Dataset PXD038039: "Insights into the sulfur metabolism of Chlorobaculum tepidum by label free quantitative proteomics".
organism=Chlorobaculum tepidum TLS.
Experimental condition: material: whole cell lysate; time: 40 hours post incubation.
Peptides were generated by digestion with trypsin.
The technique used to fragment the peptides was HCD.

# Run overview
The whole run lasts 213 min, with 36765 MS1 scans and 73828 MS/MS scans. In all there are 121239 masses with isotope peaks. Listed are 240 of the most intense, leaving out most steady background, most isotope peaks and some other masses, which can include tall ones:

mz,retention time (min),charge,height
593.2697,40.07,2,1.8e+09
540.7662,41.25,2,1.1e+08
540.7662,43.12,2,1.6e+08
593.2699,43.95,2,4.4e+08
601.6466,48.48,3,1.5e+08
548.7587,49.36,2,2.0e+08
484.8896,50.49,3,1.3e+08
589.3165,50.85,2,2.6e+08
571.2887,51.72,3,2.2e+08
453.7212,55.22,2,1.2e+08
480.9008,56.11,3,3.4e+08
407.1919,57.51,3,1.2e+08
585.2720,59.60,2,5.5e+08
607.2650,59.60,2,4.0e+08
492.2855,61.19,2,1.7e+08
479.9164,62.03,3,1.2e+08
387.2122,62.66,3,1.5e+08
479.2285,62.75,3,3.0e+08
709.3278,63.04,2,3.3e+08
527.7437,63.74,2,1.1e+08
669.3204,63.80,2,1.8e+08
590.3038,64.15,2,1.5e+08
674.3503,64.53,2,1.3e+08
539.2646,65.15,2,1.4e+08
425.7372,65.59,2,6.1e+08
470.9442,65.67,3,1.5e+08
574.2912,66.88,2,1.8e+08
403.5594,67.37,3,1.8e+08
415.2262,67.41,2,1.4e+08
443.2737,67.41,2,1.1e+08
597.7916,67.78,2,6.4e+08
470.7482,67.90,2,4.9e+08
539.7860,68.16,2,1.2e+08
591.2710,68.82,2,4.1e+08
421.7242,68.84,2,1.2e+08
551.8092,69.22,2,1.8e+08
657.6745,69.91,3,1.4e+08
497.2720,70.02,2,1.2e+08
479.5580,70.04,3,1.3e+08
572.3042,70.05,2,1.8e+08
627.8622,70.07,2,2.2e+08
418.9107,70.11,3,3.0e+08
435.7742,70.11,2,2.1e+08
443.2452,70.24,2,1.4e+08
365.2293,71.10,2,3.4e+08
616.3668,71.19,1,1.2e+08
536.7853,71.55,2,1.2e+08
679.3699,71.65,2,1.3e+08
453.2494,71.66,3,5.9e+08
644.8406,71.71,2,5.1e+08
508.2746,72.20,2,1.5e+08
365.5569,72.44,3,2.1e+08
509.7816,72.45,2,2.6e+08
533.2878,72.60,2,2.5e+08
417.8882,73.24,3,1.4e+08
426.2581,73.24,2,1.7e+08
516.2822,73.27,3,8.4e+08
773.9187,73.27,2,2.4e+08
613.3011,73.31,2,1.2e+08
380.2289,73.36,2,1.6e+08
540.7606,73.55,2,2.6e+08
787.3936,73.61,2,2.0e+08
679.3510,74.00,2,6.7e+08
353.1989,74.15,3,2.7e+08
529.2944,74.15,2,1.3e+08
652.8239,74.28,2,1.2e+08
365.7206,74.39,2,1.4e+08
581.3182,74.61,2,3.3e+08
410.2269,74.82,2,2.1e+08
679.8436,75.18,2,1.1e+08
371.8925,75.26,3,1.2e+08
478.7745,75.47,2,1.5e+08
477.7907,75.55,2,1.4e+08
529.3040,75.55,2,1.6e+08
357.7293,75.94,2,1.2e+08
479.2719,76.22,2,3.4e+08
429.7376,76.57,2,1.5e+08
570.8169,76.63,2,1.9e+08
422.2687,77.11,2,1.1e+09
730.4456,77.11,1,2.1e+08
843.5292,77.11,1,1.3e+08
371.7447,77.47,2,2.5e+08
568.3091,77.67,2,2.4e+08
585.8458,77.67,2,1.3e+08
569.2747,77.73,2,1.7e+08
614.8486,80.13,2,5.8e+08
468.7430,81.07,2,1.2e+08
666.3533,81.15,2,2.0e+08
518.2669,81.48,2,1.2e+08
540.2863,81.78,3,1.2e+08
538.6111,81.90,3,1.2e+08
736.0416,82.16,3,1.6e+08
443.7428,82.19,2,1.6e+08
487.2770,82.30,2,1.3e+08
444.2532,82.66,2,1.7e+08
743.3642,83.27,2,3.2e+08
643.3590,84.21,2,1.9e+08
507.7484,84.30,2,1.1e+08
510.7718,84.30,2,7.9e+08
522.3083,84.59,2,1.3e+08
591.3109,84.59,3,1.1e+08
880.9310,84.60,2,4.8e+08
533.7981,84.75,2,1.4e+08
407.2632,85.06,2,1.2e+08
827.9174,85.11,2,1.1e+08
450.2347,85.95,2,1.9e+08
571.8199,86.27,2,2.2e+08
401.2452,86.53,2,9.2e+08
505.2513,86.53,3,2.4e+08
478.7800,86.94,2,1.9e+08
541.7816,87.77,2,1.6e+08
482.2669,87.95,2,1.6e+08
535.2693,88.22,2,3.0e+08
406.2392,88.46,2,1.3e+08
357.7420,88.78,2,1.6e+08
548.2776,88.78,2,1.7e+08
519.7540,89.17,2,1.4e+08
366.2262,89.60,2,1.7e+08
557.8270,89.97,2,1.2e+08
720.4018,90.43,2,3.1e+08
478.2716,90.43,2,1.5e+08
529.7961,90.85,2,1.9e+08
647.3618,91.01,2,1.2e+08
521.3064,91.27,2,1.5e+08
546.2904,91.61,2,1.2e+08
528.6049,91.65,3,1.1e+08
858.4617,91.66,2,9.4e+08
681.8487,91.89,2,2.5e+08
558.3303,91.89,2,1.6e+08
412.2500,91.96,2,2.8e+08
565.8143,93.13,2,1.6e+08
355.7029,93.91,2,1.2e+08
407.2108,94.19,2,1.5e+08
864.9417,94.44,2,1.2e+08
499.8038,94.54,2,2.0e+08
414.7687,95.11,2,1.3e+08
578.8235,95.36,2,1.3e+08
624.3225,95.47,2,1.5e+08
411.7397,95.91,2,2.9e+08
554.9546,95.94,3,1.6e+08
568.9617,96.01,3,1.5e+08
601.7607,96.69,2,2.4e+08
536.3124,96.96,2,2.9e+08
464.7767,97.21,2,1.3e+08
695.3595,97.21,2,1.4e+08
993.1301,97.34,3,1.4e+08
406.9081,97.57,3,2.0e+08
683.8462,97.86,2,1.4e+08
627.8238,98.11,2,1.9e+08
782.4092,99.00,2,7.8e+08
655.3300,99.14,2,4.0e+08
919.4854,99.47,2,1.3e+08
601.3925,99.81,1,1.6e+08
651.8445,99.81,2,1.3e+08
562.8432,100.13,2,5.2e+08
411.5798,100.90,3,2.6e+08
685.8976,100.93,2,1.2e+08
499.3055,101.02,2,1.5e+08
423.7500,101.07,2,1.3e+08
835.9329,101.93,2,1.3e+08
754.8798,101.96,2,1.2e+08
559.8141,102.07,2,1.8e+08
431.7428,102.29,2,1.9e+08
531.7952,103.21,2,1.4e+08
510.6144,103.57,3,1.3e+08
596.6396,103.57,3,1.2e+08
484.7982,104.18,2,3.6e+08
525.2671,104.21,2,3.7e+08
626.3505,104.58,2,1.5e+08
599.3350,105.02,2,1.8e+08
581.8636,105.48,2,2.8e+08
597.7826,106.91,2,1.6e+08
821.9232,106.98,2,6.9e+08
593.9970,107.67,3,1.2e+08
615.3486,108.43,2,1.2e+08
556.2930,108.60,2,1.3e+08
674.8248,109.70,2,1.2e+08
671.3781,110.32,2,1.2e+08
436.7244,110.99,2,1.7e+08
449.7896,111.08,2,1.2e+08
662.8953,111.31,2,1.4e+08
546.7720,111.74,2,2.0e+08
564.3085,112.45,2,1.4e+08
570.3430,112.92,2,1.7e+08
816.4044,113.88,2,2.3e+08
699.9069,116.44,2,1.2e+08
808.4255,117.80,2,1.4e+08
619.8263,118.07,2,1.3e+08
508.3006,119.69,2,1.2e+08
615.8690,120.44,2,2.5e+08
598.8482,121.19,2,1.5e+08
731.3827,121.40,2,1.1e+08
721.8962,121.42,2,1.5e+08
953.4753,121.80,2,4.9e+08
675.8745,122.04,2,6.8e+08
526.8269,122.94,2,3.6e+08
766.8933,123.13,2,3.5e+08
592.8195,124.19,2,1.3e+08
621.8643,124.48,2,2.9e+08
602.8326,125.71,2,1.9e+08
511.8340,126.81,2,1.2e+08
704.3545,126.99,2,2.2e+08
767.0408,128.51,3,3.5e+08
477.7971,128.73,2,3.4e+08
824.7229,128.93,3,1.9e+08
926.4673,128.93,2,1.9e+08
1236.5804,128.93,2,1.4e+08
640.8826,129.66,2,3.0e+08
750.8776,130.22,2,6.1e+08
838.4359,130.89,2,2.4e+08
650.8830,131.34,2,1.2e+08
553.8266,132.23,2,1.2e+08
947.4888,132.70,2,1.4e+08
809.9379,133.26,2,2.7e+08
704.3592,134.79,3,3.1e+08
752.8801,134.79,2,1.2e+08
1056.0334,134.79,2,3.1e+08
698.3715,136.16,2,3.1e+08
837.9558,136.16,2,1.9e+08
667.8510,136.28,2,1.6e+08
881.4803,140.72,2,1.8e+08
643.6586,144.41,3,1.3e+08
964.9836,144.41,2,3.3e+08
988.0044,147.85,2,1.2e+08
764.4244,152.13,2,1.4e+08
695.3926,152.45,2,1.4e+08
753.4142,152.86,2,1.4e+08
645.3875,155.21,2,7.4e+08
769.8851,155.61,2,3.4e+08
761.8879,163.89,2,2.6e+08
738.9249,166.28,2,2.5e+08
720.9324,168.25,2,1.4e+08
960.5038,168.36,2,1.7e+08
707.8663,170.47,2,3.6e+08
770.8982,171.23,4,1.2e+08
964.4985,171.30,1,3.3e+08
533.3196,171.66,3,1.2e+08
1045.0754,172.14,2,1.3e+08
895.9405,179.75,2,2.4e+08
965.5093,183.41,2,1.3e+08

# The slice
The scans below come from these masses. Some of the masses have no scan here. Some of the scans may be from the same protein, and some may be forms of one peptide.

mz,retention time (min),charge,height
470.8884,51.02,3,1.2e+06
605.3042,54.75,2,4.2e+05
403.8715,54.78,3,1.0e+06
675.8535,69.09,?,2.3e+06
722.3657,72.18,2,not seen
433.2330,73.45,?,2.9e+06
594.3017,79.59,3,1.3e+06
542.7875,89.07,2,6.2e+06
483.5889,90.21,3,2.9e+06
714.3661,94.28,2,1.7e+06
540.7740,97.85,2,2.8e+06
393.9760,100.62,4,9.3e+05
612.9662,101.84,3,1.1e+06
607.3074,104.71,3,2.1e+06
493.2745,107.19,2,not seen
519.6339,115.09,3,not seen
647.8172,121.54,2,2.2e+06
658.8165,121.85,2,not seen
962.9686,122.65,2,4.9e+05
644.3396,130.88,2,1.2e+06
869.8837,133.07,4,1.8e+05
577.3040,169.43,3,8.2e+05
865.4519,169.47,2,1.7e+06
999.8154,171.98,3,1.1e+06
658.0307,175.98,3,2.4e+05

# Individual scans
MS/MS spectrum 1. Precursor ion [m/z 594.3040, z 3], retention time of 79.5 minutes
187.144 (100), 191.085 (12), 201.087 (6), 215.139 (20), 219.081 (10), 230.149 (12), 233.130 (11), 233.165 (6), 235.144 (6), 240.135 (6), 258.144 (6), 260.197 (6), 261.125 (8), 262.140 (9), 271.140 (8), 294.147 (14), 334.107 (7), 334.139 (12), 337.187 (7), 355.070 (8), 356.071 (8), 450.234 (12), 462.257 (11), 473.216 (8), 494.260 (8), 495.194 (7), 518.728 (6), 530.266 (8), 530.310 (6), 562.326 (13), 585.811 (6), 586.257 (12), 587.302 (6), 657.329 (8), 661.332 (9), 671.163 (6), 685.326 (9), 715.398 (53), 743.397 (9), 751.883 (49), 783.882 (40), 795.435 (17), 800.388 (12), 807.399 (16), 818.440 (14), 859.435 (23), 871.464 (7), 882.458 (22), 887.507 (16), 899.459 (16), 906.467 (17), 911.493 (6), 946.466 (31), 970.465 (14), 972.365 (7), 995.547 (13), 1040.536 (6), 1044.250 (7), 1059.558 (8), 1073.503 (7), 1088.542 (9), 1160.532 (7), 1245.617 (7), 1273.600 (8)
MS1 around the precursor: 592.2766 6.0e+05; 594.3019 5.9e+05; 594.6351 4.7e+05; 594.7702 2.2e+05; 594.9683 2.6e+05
Ranked matches:
1. TLANERDVPYQSLM[Oxidation]K (highly likely)
Peaks accounted for:
  187.144 a(2)
  215.139 b(2)
  230.149 y(2)-CH4SO
  294.147 y(2)
  450.234 b(8)(2+)
  494.260 y(4)
  751.883 y(13)-CH4SO(2+)
  783.882 y(13)(2+)
  800.388 b(7)
  818.440 y(7)-CH4SO
  871.464 a(8)
  899.459 b(8)

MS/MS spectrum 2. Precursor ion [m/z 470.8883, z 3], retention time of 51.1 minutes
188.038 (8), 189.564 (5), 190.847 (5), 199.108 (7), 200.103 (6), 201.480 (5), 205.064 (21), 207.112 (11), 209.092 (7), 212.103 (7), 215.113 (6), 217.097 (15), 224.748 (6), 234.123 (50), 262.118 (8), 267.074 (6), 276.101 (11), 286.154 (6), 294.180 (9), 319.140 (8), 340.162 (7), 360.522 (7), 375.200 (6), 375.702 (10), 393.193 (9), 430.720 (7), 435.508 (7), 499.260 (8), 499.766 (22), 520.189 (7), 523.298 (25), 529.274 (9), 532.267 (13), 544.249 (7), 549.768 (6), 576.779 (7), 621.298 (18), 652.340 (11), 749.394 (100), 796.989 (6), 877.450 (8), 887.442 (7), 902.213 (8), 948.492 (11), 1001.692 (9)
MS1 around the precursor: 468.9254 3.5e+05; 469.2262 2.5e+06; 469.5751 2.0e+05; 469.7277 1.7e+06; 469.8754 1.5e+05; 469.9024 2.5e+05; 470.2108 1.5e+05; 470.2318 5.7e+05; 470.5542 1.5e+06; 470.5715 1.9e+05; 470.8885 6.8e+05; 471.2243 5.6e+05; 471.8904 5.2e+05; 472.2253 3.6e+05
Ranked matches: unknown

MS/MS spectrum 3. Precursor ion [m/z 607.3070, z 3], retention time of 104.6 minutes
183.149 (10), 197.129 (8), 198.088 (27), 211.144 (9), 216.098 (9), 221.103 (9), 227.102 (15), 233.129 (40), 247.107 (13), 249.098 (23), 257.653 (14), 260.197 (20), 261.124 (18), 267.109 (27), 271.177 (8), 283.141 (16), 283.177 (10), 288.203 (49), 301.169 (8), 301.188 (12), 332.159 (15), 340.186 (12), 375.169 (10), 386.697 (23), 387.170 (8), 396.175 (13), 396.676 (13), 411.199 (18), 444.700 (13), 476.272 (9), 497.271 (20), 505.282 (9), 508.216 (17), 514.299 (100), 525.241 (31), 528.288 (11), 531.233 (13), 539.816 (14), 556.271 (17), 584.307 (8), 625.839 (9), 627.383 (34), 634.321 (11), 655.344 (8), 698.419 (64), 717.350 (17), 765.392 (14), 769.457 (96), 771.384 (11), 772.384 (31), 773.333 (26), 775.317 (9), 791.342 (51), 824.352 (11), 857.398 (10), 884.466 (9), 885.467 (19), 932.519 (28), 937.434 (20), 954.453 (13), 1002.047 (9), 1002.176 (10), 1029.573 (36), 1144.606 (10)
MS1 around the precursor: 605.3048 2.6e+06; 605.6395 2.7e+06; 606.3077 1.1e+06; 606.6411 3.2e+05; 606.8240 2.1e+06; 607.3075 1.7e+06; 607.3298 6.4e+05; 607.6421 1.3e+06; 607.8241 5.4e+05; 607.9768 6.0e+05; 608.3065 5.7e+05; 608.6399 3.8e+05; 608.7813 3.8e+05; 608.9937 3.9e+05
Ranked matches:
1. EHPGQQNPYAALPELR (almost certain)
Peaks accounted for:
  183.149 internal LP-CO
  211.144 internal LP
  227.102 internal PE
  233.129 internal PY-CO
  249.098 b(2)-H2O
  257.653 y(4)(2+)
  261.124 internal PY
  267.109 b(2)
  271.177 y(2)-NH3
  283.141 internal PGQ
  288.203 y(2)
  332.159 internal PYA
  340.186 internal LPE
  375.169 internal NPY
  387.170 b(7)-H2O(2+)
  396.175 b(7)(2+)
  411.199 internal PGQQ
  444.700 b(8)(2+)
  497.271 y(4)-NH3
  514.299 y(4)
  525.241 internal PGQQN
  531.233 b(5)-H2O
  627.383 y(5)
  698.419 y(6)
  769.457 y(7)
  773.333 b(7)-H2O
  791.342 b(7)
  932.519 y(8)
  1029.573 y(9)
Likely co-fragmented peptide: GTGLLHEMNLK, charge 2, m/z 606.82; its peaks: b(3) 216.098, y(2) 260.197, y(4) 505.282, y(5) 634.321, y(6) 771.384, y(7) 884.466

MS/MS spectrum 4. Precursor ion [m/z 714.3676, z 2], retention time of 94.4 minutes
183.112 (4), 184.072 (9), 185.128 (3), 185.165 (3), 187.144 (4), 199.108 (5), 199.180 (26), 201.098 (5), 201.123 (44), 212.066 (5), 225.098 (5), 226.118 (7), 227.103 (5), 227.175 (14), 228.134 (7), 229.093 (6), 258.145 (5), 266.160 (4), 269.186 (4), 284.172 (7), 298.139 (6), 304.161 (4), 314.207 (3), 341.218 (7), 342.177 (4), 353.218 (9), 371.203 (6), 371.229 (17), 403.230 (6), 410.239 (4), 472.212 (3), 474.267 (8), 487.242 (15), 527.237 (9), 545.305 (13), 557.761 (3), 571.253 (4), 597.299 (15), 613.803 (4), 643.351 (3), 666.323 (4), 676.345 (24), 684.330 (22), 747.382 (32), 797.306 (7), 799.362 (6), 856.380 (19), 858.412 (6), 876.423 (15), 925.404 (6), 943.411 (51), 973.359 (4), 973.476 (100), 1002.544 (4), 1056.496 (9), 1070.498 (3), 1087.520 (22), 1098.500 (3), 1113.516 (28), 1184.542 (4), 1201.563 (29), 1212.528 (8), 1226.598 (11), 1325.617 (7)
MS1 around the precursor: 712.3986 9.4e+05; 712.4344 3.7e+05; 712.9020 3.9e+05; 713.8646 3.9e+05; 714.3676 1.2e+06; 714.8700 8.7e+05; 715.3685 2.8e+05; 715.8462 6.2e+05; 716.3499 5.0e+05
Ranked matches:
1. ILNNPEAMAAVER (almost certain)
Peaks accounted for:
  199.108 internal PE-CO
  199.180 a(2)
  201.098 internal NN-CO
  227.103 internal PE
  227.175 b(2)
  228.134 internal LN
  229.093 internal NN
  298.139 internal PEA
  304.161 y(2)
  341.218 b(3)
  342.177 internal LNN
  403.230 y(3)
  474.267 y(4)
  487.242 y(9)(2+)
  545.305 y(5)
  571.253 internal PEAMAA
  676.345 y(6)
  747.382 y(7)
  858.412 y(8)-H2O
  876.423 y(8)
  973.476 y(9)
  1070.498 y(10)-NH3
  1087.520 y(10)
  1184.542 y(11)-NH3
  1201.563 y(11)

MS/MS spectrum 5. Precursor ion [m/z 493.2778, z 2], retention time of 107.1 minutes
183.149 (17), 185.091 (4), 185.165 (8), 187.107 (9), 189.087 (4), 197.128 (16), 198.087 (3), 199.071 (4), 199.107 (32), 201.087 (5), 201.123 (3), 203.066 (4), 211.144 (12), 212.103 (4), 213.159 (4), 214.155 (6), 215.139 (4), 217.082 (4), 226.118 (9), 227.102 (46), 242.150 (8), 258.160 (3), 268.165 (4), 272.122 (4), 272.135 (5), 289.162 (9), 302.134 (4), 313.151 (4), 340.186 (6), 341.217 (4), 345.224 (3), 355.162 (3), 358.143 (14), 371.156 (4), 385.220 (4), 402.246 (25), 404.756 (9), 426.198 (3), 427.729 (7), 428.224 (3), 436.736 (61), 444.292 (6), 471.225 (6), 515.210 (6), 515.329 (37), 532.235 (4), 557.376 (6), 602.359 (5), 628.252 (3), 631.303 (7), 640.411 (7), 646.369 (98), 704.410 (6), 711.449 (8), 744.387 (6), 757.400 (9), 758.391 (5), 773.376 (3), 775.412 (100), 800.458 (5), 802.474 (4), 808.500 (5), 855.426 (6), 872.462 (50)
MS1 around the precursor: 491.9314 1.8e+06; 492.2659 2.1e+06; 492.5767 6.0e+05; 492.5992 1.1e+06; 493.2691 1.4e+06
Ranked matches:
1. LPEMLLNR (almost certain)
Peaks accounted for:
  183.149 a(2)
  199.107 internal PE-CO
  211.144 b(2)
  227.102 internal PE
  272.135 y(2)-NH3
  289.162 y(2)
  340.186 b(3)
  341.217 internal LLN
  358.143 internal PEM
  385.220 y(3)-NH3
  402.246 y(3)
  427.729 y(7)-H2O(2+)
  428.224 y(7)-NH3(2+)
  436.736 y(7)(2+)
  471.225 b(4)
  515.329 y(4)
  646.369 y(5)
  757.400 y(6)-H2O
  758.391 y(6)-NH3
  775.412 y(6)
  872.462 y(7)

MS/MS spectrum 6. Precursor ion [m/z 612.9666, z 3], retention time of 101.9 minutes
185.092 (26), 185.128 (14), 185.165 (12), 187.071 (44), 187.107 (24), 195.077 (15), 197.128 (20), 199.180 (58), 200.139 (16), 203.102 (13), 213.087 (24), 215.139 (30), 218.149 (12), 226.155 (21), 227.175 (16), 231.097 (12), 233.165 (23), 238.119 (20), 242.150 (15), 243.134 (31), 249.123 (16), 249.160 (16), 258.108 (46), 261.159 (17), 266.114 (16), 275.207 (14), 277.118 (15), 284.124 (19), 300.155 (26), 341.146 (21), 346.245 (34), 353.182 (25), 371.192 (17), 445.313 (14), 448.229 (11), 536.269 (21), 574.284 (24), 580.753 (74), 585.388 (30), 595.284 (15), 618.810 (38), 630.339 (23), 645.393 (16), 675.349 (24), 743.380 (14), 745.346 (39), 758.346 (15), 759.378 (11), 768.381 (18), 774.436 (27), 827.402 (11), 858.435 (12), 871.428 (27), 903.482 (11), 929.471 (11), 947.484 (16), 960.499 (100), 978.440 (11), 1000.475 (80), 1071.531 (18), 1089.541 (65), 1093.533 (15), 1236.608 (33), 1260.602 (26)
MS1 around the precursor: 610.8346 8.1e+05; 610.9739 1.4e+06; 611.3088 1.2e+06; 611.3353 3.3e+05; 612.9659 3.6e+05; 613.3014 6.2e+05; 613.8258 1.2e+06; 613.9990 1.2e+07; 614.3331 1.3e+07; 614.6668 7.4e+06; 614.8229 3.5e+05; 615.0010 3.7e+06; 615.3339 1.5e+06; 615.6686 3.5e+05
Ranked matches:
1. ETAGELFEGEEEAVAKK (almost certain)
Peaks accounted for:
  203.102 a(2)
  213.087 b(2)-H2O
  231.097 b(2)
  242.150 internal AVA
  258.108 internal AGE
  275.207 y(2)
  284.124 b(3)-H2O
  300.155 internal GEL
  341.146 b(4)-H2O
  346.245 y(3)
  371.192 internal AGEL
  445.313 y(4)
  536.269 y(10)-H2O(2+)
  618.810 y(11)(2+)
  645.393 y(6)
  675.349 y(12)(2+)
  759.378 y(14)-H2O(2+)
  768.381 y(14)(2+)
  774.436 y(7)
  903.482 y(8)
  960.499 y(9)
  1071.531 y(10)-H2O
  1089.541 y(10)
  1236.608 y(11)

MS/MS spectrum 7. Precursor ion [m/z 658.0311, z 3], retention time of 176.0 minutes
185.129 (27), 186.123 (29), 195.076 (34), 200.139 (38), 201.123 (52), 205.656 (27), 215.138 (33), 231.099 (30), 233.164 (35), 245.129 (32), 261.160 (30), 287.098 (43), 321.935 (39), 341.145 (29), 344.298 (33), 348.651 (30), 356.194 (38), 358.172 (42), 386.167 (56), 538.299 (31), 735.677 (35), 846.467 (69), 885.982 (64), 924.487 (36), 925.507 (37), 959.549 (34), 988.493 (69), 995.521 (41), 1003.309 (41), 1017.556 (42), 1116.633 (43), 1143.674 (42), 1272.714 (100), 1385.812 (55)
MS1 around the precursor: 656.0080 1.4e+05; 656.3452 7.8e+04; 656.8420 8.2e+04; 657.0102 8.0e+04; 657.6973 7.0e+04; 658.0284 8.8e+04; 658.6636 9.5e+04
Ranked matches:
1. SLGDNVIEAIINQSEKIK at M+1 (highly likely)
Peaks accounted for:
  201.123 b(2)
  287.098 internal GDN
  356.194 internal INQ
  386.167 internal GDNV
  846.467 y(7)
  885.982 y(16)(2+)
  959.549 y(8)
  1143.674 y(10)
  1272.714 y(11)

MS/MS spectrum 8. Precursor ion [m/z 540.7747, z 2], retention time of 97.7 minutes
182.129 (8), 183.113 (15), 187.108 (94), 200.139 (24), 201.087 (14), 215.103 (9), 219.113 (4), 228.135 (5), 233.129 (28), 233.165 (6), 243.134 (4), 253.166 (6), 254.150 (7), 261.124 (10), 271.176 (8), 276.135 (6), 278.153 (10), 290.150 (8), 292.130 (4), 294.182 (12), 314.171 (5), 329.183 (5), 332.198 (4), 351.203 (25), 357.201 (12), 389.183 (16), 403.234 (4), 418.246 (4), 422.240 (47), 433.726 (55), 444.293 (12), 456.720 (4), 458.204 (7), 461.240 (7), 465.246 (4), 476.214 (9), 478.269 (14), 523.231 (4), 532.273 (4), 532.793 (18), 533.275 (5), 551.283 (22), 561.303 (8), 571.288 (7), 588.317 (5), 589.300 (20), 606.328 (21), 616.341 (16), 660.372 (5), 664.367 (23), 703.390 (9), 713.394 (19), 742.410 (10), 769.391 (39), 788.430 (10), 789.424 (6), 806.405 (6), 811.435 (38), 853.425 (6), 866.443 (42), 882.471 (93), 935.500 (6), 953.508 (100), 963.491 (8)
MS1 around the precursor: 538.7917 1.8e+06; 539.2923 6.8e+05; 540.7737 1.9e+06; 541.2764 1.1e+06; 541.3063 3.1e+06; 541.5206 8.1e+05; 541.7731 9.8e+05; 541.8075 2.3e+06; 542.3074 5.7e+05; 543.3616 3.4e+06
Ranked matches:
1. DVPYQSLMK (almost certain)
Peaks accounted for:
  187.108 a(2)
  215.103 b(2)
  261.124 y(2)-NH3
  278.153 y(2)
  329.183 internal QSL
  389.183 internal PYQ
  433.726 y(7)(2+)
  461.240 y(4)-NH3
  476.214 internal PYQS
  478.269 y(4)
  588.317 y(5)-H2O
  589.300 y(5)-NH3
  606.328 y(5)
  769.391 y(6)
  866.443 y(7)
Likely co-fragmented peptide: KAAFLEAGFK, charge 2, m/z 541.31; its peaks: b(2) 200.139, b(3) 271.176, y(2) 294.182, y(3) 351.203, b(4) 418.246, y(4) 422.240, y(5) 551.283, b(6) 660.372, y(6) 664.367, b(8) 788.430, y(7) 811.435, y(8) 882.471, b(9) 935.500, y(9) 953.508

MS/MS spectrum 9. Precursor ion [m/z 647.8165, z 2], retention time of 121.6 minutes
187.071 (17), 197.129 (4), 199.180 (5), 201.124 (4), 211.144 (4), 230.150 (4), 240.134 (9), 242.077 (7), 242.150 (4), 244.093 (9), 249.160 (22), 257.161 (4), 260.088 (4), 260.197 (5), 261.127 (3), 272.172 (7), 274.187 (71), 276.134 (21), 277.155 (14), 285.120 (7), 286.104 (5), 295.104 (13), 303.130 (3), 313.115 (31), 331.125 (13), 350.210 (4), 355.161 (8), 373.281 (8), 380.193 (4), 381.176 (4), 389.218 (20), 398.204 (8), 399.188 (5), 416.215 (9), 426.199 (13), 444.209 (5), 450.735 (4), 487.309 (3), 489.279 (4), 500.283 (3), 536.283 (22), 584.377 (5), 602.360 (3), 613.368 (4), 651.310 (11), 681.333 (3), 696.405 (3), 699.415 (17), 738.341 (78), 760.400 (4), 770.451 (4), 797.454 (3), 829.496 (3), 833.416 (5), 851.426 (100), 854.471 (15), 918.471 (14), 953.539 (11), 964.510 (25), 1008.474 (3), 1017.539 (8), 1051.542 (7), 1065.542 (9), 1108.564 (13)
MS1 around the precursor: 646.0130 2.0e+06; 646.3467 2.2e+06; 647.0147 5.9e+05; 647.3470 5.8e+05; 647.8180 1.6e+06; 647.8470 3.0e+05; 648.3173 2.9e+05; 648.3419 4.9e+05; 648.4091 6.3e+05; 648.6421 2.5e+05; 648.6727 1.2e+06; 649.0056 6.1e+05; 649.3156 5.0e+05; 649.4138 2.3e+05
Ranked matches:
1. ADGSIISDFDVR (almost certain)
Peaks accounted for:
  187.071 b(2)
  201.124 internal SI
  242.077 internal DGS-H2O
  244.093 b(3)
  257.161 y(2)-NH3
  260.088 internal DGS
  274.187 y(2)
  303.130 a(4)
  313.115 b(4)-H2O
  331.125 b(4)
  389.218 y(3)
  416.215 a(5)
  426.199 b(5)-H2O
  444.209 b(5)
  536.283 y(4)
  651.310 y(5)
  738.341 y(6)
  833.416 y(7)-H2O
  851.426 y(7)
  964.510 y(8)
  1051.542 y(9)
  1108.564 y(10)

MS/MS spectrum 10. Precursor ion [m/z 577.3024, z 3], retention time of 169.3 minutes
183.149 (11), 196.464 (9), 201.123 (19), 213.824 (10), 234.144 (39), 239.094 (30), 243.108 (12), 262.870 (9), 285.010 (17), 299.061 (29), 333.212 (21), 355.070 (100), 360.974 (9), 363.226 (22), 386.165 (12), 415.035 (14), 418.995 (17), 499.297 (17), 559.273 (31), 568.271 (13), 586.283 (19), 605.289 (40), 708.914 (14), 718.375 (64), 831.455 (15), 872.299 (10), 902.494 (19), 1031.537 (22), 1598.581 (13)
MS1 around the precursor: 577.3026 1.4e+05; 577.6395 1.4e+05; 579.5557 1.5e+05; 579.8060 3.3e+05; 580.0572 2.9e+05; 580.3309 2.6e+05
Ranked matches:
1. SLGDNVIEAIINQSEK (highly likely)
Peaks accounted for:
  201.123 b(2)
  386.165 internal GDNV
  568.271 b(6)-H2O
  586.283 b(6)
  605.289 y(5)
  718.375 y(6)
  831.455 y(7)
  902.494 y(8)
  1031.537 y(9)

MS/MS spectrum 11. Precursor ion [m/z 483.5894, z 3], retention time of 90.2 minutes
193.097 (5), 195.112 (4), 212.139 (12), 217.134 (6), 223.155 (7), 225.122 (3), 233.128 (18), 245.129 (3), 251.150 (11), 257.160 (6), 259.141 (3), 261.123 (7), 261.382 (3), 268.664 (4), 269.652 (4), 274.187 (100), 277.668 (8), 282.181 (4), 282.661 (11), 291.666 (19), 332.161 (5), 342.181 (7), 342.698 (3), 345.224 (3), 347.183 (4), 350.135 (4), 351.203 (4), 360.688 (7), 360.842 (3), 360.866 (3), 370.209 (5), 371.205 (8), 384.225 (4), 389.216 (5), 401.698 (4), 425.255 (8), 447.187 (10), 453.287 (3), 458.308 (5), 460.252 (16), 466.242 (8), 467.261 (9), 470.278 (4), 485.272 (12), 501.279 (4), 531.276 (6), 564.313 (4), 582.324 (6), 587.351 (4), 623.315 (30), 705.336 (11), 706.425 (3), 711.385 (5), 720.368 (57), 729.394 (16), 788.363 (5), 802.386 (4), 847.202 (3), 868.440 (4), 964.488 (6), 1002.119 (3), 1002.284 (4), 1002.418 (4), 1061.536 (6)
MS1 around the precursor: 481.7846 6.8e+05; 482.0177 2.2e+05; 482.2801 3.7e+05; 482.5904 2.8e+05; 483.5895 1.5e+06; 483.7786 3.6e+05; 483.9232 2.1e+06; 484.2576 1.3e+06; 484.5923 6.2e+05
Ranked matches:
1. TGTKPPFPYADVR (almost certain)
Peaks accounted for:
  195.112 y(3)(2+)
  217.134 internal PF-CO
  233.128 internal PY-CO
  245.129 internal PF
  257.160 y(2)-NH3
  261.123 internal PY
  274.187 y(2)
  282.661 b(6)-H2O(2+)
  291.666 b(6)(2+)
  332.161 internal PYA
  342.181 internal PPF
  350.135 internal YAD
  360.688 y(6)(2+)
  370.209 b(4)-H2O
  371.205 y(3)-H2O
  384.225 internal GTKP
  389.216 y(3)
  447.187 internal PYAD
  460.252 y(4)
  467.261 b(5)-H2O
  470.278 internal KPPF
  485.272 b(5)
  531.276 y(9)(2+)
  564.313 b(6)-H2O
  582.324 b(6)
  623.315 y(5)
  711.385 b(7)-H2O
  720.368 y(6)
  729.394 b(7)
  964.488 y(8)
  1061.536 y(9)

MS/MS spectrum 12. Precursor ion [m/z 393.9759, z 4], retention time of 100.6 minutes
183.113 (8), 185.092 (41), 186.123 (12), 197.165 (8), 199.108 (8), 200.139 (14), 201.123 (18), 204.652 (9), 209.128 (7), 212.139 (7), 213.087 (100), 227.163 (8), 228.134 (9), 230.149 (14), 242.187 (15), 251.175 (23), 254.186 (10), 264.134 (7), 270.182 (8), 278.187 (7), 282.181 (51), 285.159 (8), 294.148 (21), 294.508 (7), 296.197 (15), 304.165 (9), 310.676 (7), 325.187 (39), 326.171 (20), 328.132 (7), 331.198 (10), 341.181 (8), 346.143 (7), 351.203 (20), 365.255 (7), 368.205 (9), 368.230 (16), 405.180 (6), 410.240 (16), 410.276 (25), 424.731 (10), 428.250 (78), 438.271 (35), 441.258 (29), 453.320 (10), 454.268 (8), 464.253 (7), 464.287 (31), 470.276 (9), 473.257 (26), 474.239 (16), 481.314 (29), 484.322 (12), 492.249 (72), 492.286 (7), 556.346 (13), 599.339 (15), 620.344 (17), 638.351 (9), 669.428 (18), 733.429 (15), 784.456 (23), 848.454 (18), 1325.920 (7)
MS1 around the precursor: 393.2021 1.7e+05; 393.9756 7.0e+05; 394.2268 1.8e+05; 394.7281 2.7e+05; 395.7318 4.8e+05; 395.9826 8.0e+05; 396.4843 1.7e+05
Ranked matches:
1. AKPAIFPDLKPTM[Oxidation]K (almost certain)
Peaks accounted for:
  183.113 b(2)-NH3
  200.139 b(2)
  230.149 y(2)-CH4SO
  282.181 internal PAI
  294.148 y(2)
  310.676 y(5)(2+)
  326.171 internal PDL
  328.132 internal PTM[Oxidation]-H2O
  331.198 y(3)-CH4SO
  346.143 internal PTM[Oxidation]
  351.203 b(4)-NH3
  368.230 b(4)
  410.276 internal KPAI
  424.731 y(7)(2+)
  428.250 y(4)-CH4SO
  441.258 y(8)-CH4SO(2+)
  453.320 a(5)
  454.268 internal PDLK
  464.253 y(8)-H2O(2+)
  464.287 b(5)-NH3
  473.257 y(8)(2+)
  474.239 y(4)-H2O
  481.314 b(5)
  492.249 y(4)
  556.346 y(5)-CH4SO
  620.344 y(5)
  669.428 y(6)-CH4SO
  733.429 y(6)
  784.456 y(7)-CH4SO
  848.454 y(7)

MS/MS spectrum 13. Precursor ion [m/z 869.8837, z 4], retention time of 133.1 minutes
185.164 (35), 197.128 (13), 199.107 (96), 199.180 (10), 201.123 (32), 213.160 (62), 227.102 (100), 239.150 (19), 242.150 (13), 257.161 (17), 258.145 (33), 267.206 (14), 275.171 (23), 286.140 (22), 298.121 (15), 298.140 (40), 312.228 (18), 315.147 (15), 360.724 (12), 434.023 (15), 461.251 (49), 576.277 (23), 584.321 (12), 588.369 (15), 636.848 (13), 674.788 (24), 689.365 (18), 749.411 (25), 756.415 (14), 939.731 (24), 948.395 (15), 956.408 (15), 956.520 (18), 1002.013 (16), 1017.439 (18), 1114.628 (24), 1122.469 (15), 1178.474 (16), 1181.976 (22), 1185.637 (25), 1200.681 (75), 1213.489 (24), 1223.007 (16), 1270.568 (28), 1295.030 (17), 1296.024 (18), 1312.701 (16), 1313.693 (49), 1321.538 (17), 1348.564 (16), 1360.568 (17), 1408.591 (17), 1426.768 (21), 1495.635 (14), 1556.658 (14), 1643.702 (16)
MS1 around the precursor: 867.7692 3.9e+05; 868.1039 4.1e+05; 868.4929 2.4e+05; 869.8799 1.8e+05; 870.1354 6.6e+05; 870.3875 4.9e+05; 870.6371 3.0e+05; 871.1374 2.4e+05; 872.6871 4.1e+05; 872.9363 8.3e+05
Ranked matches:
1. TVPEFSSEQEEREFWTSHDSSEYIDWQK (highly likely)
Peaks accounted for:
  201.123 b(2)
  257.161 y(2)-H2O
  258.145 y(2)-NH3
  275.171 y(2)
  461.251 y(3)
  576.277 y(4)
  689.365 y(5)
  956.408 y(15)-NH3(2+)
  1017.439 y(24)(3+)
  1270.568 y(10)

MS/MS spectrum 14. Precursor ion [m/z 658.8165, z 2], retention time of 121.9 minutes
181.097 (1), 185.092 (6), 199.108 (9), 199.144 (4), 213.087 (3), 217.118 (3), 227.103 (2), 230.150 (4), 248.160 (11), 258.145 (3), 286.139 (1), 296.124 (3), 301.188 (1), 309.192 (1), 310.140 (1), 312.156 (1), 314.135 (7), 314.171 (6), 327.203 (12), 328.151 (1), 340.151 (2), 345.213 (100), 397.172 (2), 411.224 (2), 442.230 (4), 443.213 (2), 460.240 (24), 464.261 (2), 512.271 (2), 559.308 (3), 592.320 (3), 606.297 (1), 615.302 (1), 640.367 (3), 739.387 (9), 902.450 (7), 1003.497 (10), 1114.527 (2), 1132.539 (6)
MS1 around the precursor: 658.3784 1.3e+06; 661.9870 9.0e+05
Ranked matches:
1. SPETYFQAAFR (almost certain)
Peaks accounted for:
  185.092 b(2)
  286.139 a(3)
  296.124 b(3)-H2O
  310.140 internal PET-H2O
  314.135 b(3)
  328.151 internal PET
  397.172 b(4)-H2O
  443.213 y(7)-NH3(2+)
  464.261 y(4)
  592.320 y(5)
  606.297 y(10)-H2O(2+)
  615.302 y(10)(2+)
  739.387 y(6)
  902.450 y(7)
  1003.497 y(8)
  1114.527 y(9)-H2O
  1132.539 y(9)

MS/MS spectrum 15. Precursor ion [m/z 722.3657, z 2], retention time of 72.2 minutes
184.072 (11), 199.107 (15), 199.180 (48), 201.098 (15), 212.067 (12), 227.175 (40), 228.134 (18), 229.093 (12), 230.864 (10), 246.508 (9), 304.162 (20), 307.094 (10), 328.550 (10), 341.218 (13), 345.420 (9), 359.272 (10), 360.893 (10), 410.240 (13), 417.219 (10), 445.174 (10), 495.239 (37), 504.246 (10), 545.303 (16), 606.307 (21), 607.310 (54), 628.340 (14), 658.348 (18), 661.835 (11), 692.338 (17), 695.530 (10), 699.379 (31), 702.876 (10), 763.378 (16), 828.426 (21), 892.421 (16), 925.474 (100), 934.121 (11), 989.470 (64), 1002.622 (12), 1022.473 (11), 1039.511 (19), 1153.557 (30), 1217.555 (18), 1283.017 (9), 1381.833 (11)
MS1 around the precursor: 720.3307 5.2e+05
Against scan 4, the neutral mass is about 16.00 Da heavier. Recurring here: that scan's b(2), b(3), y(2) and y(5). Moved by the same mass, divided by the ion's charge: scan 4's y(6) to 692.338, y(7) to 763.378, y(8) to 892.421, y(9) to 989.470, y(9)(2+) to 495.239.
Ranked matches:
1. ILNNPEAM[Oxidation]AAVER (almost certain)
Peaks accounted for:
  199.180 a(2)
  227.175 b(2)
  304.162 y(2)
  341.218 b(3)
  445.174 internal PEAM[Oxidation]
  495.239 y(9)(2+)
  545.303 y(5)
  628.340 y(6)-CH4SO
  692.338 y(6)
  699.379 y(7)-CH4SO
  763.378 y(7)
  892.421 y(8)
  925.474 y(9)-CH4SO
  989.470 y(9)
  1039.511 y(10)-CH4SO
  1153.557 y(11)-CH4SO
  1217.555 y(11)

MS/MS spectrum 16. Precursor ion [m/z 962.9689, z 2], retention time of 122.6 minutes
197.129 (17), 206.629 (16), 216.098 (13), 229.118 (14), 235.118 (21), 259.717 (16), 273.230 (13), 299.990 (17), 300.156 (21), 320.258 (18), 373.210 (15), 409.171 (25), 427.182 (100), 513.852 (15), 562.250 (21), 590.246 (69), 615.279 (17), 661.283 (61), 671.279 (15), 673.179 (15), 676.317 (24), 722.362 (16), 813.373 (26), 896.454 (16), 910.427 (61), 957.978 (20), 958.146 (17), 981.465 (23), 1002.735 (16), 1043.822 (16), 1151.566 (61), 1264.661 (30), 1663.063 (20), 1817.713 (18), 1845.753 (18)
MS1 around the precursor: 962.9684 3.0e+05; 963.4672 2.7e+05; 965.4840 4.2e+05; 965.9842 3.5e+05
Ranked matches:
1. [Gln->pyro-Glu]-QLSDYAIGLAPHESSPEK (almost certain)
Peaks accounted for:
  197.129 a(2)
  235.118 internal PH
  373.210 y(3)
  409.171 b(4)-H2O
  427.182 b(4)
  562.250 a(5)
  590.246 b(5)
  661.283 b(6)
  676.317 y(6)
  813.373 y(7)
  910.427 y(8)
  981.465 y(9)
  1151.566 y(11)
  1264.661 y(12)

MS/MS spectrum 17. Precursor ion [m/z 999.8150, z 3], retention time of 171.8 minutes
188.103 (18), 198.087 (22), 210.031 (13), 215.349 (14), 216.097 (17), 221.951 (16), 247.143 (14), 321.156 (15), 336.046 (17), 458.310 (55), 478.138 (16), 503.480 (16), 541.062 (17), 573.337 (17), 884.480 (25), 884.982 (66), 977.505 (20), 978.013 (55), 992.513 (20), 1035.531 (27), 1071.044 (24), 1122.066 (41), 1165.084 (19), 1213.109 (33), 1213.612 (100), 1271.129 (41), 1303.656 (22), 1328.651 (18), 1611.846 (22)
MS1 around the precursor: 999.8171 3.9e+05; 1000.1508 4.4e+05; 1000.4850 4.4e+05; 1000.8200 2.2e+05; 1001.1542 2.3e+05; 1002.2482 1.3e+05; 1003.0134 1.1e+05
Ranked matches:
1. NTQDNPSTADADRPLVYFGSFQDLLGR (highly likely)
Peaks accounted for:
  188.103 a(2)
  198.087 b(2)-H2O
  216.097 b(2)
  458.310 y(4)
  573.337 y(5)
  884.480 y(15)(2+)
  977.505 y(17)(2+)
  992.513 y(9)
  1213.109 y(22)(2+)
  1611.846 y(14)

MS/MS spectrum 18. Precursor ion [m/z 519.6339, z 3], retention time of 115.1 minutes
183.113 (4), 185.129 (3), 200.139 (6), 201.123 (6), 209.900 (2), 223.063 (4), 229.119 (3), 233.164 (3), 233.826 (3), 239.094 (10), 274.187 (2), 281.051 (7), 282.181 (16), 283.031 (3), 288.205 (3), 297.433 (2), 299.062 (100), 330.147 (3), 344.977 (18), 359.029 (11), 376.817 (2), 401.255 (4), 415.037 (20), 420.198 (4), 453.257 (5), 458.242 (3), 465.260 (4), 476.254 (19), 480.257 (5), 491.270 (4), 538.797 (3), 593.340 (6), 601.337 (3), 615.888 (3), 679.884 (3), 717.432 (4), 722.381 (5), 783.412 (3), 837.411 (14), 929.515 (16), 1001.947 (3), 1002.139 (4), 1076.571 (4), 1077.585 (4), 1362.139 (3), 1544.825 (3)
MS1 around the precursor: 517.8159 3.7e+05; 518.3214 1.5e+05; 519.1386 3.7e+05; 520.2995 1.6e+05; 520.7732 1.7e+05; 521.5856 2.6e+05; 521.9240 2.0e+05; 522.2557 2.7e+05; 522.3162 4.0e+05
Against scan 12, the neutral mass is about 15.99 Da lighter. The peaks in common include that scan's b(2). Moved by the same mass, divided by the ion's charge: scan 12's y(4) to 476.254, y(6) to 717.432, y(8)(2+) to 465.260.
Ranked matches:
1. AKPAIFPDLKPTMK (highly likely)
Peaks accounted for:
  183.113 b(2)-NH3
  200.139 b(2)
  453.257 y(12)(3+)
  458.242 y(4)-H2O
  465.260 y(8)(2+)
  476.254 y(4)
  538.797 y(9)(2+)
  717.432 y(6)
  929.515 y(8)
  1076.571 y(9)

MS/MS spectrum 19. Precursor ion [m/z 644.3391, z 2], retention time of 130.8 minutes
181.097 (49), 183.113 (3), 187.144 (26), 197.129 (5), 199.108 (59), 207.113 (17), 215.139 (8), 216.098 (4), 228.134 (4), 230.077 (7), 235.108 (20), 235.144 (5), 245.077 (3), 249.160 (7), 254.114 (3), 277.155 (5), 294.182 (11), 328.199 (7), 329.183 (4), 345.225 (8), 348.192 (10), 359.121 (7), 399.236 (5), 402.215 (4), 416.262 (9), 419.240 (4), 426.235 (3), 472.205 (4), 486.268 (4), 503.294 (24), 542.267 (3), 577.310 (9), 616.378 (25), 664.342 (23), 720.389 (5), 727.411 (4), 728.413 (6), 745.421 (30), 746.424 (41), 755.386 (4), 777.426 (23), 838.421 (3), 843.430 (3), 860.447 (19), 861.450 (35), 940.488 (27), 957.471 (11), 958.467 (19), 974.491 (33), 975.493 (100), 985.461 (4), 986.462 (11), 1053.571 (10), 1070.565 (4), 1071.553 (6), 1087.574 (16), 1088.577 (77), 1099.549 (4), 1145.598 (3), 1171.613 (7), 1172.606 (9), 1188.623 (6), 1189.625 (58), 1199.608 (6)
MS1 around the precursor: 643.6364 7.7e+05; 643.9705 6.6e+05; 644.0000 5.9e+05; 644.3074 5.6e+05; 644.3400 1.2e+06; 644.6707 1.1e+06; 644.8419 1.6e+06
Ranked matches:
1. AYLYLSGTPFR (almost certain)
Peaks accounted for:
  207.113 a(2)
  235.108 b(2)
  348.192 b(3)
  402.215 y(3)-NH3
  419.240 y(3)
  577.310 y(5)
  664.342 y(6)
  777.426 y(7)
  940.488 y(8)
  1053.571 y(9)
  1199.608 y(10)-NH3

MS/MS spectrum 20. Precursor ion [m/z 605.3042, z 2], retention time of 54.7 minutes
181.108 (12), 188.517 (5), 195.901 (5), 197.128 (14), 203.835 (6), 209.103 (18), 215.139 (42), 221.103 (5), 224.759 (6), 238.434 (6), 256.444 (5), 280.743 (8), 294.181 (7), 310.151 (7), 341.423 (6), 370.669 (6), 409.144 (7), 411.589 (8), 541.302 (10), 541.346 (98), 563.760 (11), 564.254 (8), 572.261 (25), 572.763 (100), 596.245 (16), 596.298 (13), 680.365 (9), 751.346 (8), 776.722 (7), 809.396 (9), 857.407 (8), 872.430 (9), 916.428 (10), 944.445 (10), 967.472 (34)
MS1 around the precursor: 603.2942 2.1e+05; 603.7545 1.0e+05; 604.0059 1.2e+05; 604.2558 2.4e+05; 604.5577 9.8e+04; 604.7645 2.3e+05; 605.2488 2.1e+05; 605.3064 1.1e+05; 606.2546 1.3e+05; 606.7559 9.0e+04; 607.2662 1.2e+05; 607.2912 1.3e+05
Ranked matches:
1. ELSAEEKEFK (highly likely)
Peaks accounted for:
  215.139 a(2)
  294.181 y(2)
  596.298 precursor-H2O(2+)
  680.365 y(5)
  809.396 y(6)
  916.428 b(8)
  967.472 y(8)

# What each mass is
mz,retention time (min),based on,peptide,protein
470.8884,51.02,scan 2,not assigned,-
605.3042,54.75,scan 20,ELSAEEKEFK,"Type III restriction system endonuclease, putative (Q8KD93)"
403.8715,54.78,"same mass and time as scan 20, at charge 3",ELSAEEKEFK,"Type III restriction system endonuclease, putative (Q8KD93)"
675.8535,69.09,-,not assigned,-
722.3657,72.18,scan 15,ILNNPEAM[Oxidation]AAVER,"Type III restriction system endonuclease, putative (Q8KD93)"
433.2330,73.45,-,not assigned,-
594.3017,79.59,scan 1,TLANERDVPYQSLM[Oxidation]K,"Helix-turn-helix protein, CopG family (Q8KE70)"
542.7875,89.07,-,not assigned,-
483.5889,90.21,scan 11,TGTKPPFPYADVR,"Type III restriction system endonuclease, putative (Q8KD93)"
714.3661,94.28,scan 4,ILNNPEAMAAVER,"Type III restriction system endonuclease, putative (Q8KD93)"
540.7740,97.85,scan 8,DVPYQSLMK,"Helix-turn-helix protein, CopG family (Q8KE70)"
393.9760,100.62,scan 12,AKPAIFPDLKPTM[Oxidation]K,"Helix-turn-helix protein, CopG family (Q8KE70)"
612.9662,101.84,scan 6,ETAGELFEGEEEAVAKK,"Type III restriction system endonuclease, putative (Q8KD93)"
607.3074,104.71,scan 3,EHPGQQNPYAALPELR,"Type III restriction system endonuclease, putative (Q8KD93)"
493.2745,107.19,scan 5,LPEMLLNR,"Helix-turn-helix protein, CopG family (Q8KE70)"
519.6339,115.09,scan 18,AKPAIFPDLKPTMK,"Helix-turn-helix protein, CopG family (Q8KE70)"
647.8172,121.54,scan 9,ADGSIISDFDVR,"Type III restriction system endonuclease, putative (Q8KD93)"
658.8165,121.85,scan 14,SPETYFQAAFR,"Type III restriction system endonuclease, putative (Q8KD93)"
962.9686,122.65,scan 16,[Gln->pyro-Glu]-QLSDYAIGLAPHESSPEK,"Type III restriction system endonuclease, putative (Q8KD93)"
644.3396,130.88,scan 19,AYLYLSGTPFR,"Type III restriction system endonuclease, putative (Q8KD93)"
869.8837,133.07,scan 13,TVPEFSSEQEEREFWTSHDSSEYIDWQK,"Helix-turn-helix protein, CopG family (Q8KE70)"
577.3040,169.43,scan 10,SLGDNVIEAIINQSEK,"Type III restriction system endonuclease, putative (Q8KD93)"
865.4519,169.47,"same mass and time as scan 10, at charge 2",SLGDNVIEAIINQSEK,"Type III restriction system endonuclease, putative (Q8KD93)"
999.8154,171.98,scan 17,NTQDNPSTADADRPLVYFGSFQDLLGR,"Type III restriction system endonuclease, putative (Q8KD93)"
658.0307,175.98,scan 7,SLGDNVIEAIINQSEKIK at M+1,"Type III restriction system endonuclease, putative (Q8KD93)"

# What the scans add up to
- Scans 1, 5, 8, 12, 13 and 18: 5 peptides of Helix-turn-helix protein, CopG family (CT0820, Q8KE70). These scans cover residues 7-48, 54-61 and 64-78 of its 101 residues.
- Scans 3, 4, 6, 7, 9, 10, 11, 14, 15, 16, 17, 19 and 20: 12 peptides of Type III restriction system endonuclease, putative (CT1161, Q8KD93). These scans cover residues 72-83, 216-242, 275-291, 325-335, 365-380, 446-458, 554-564, 602-619, 679-691, 697-714 and 732-741 of its 863 residues.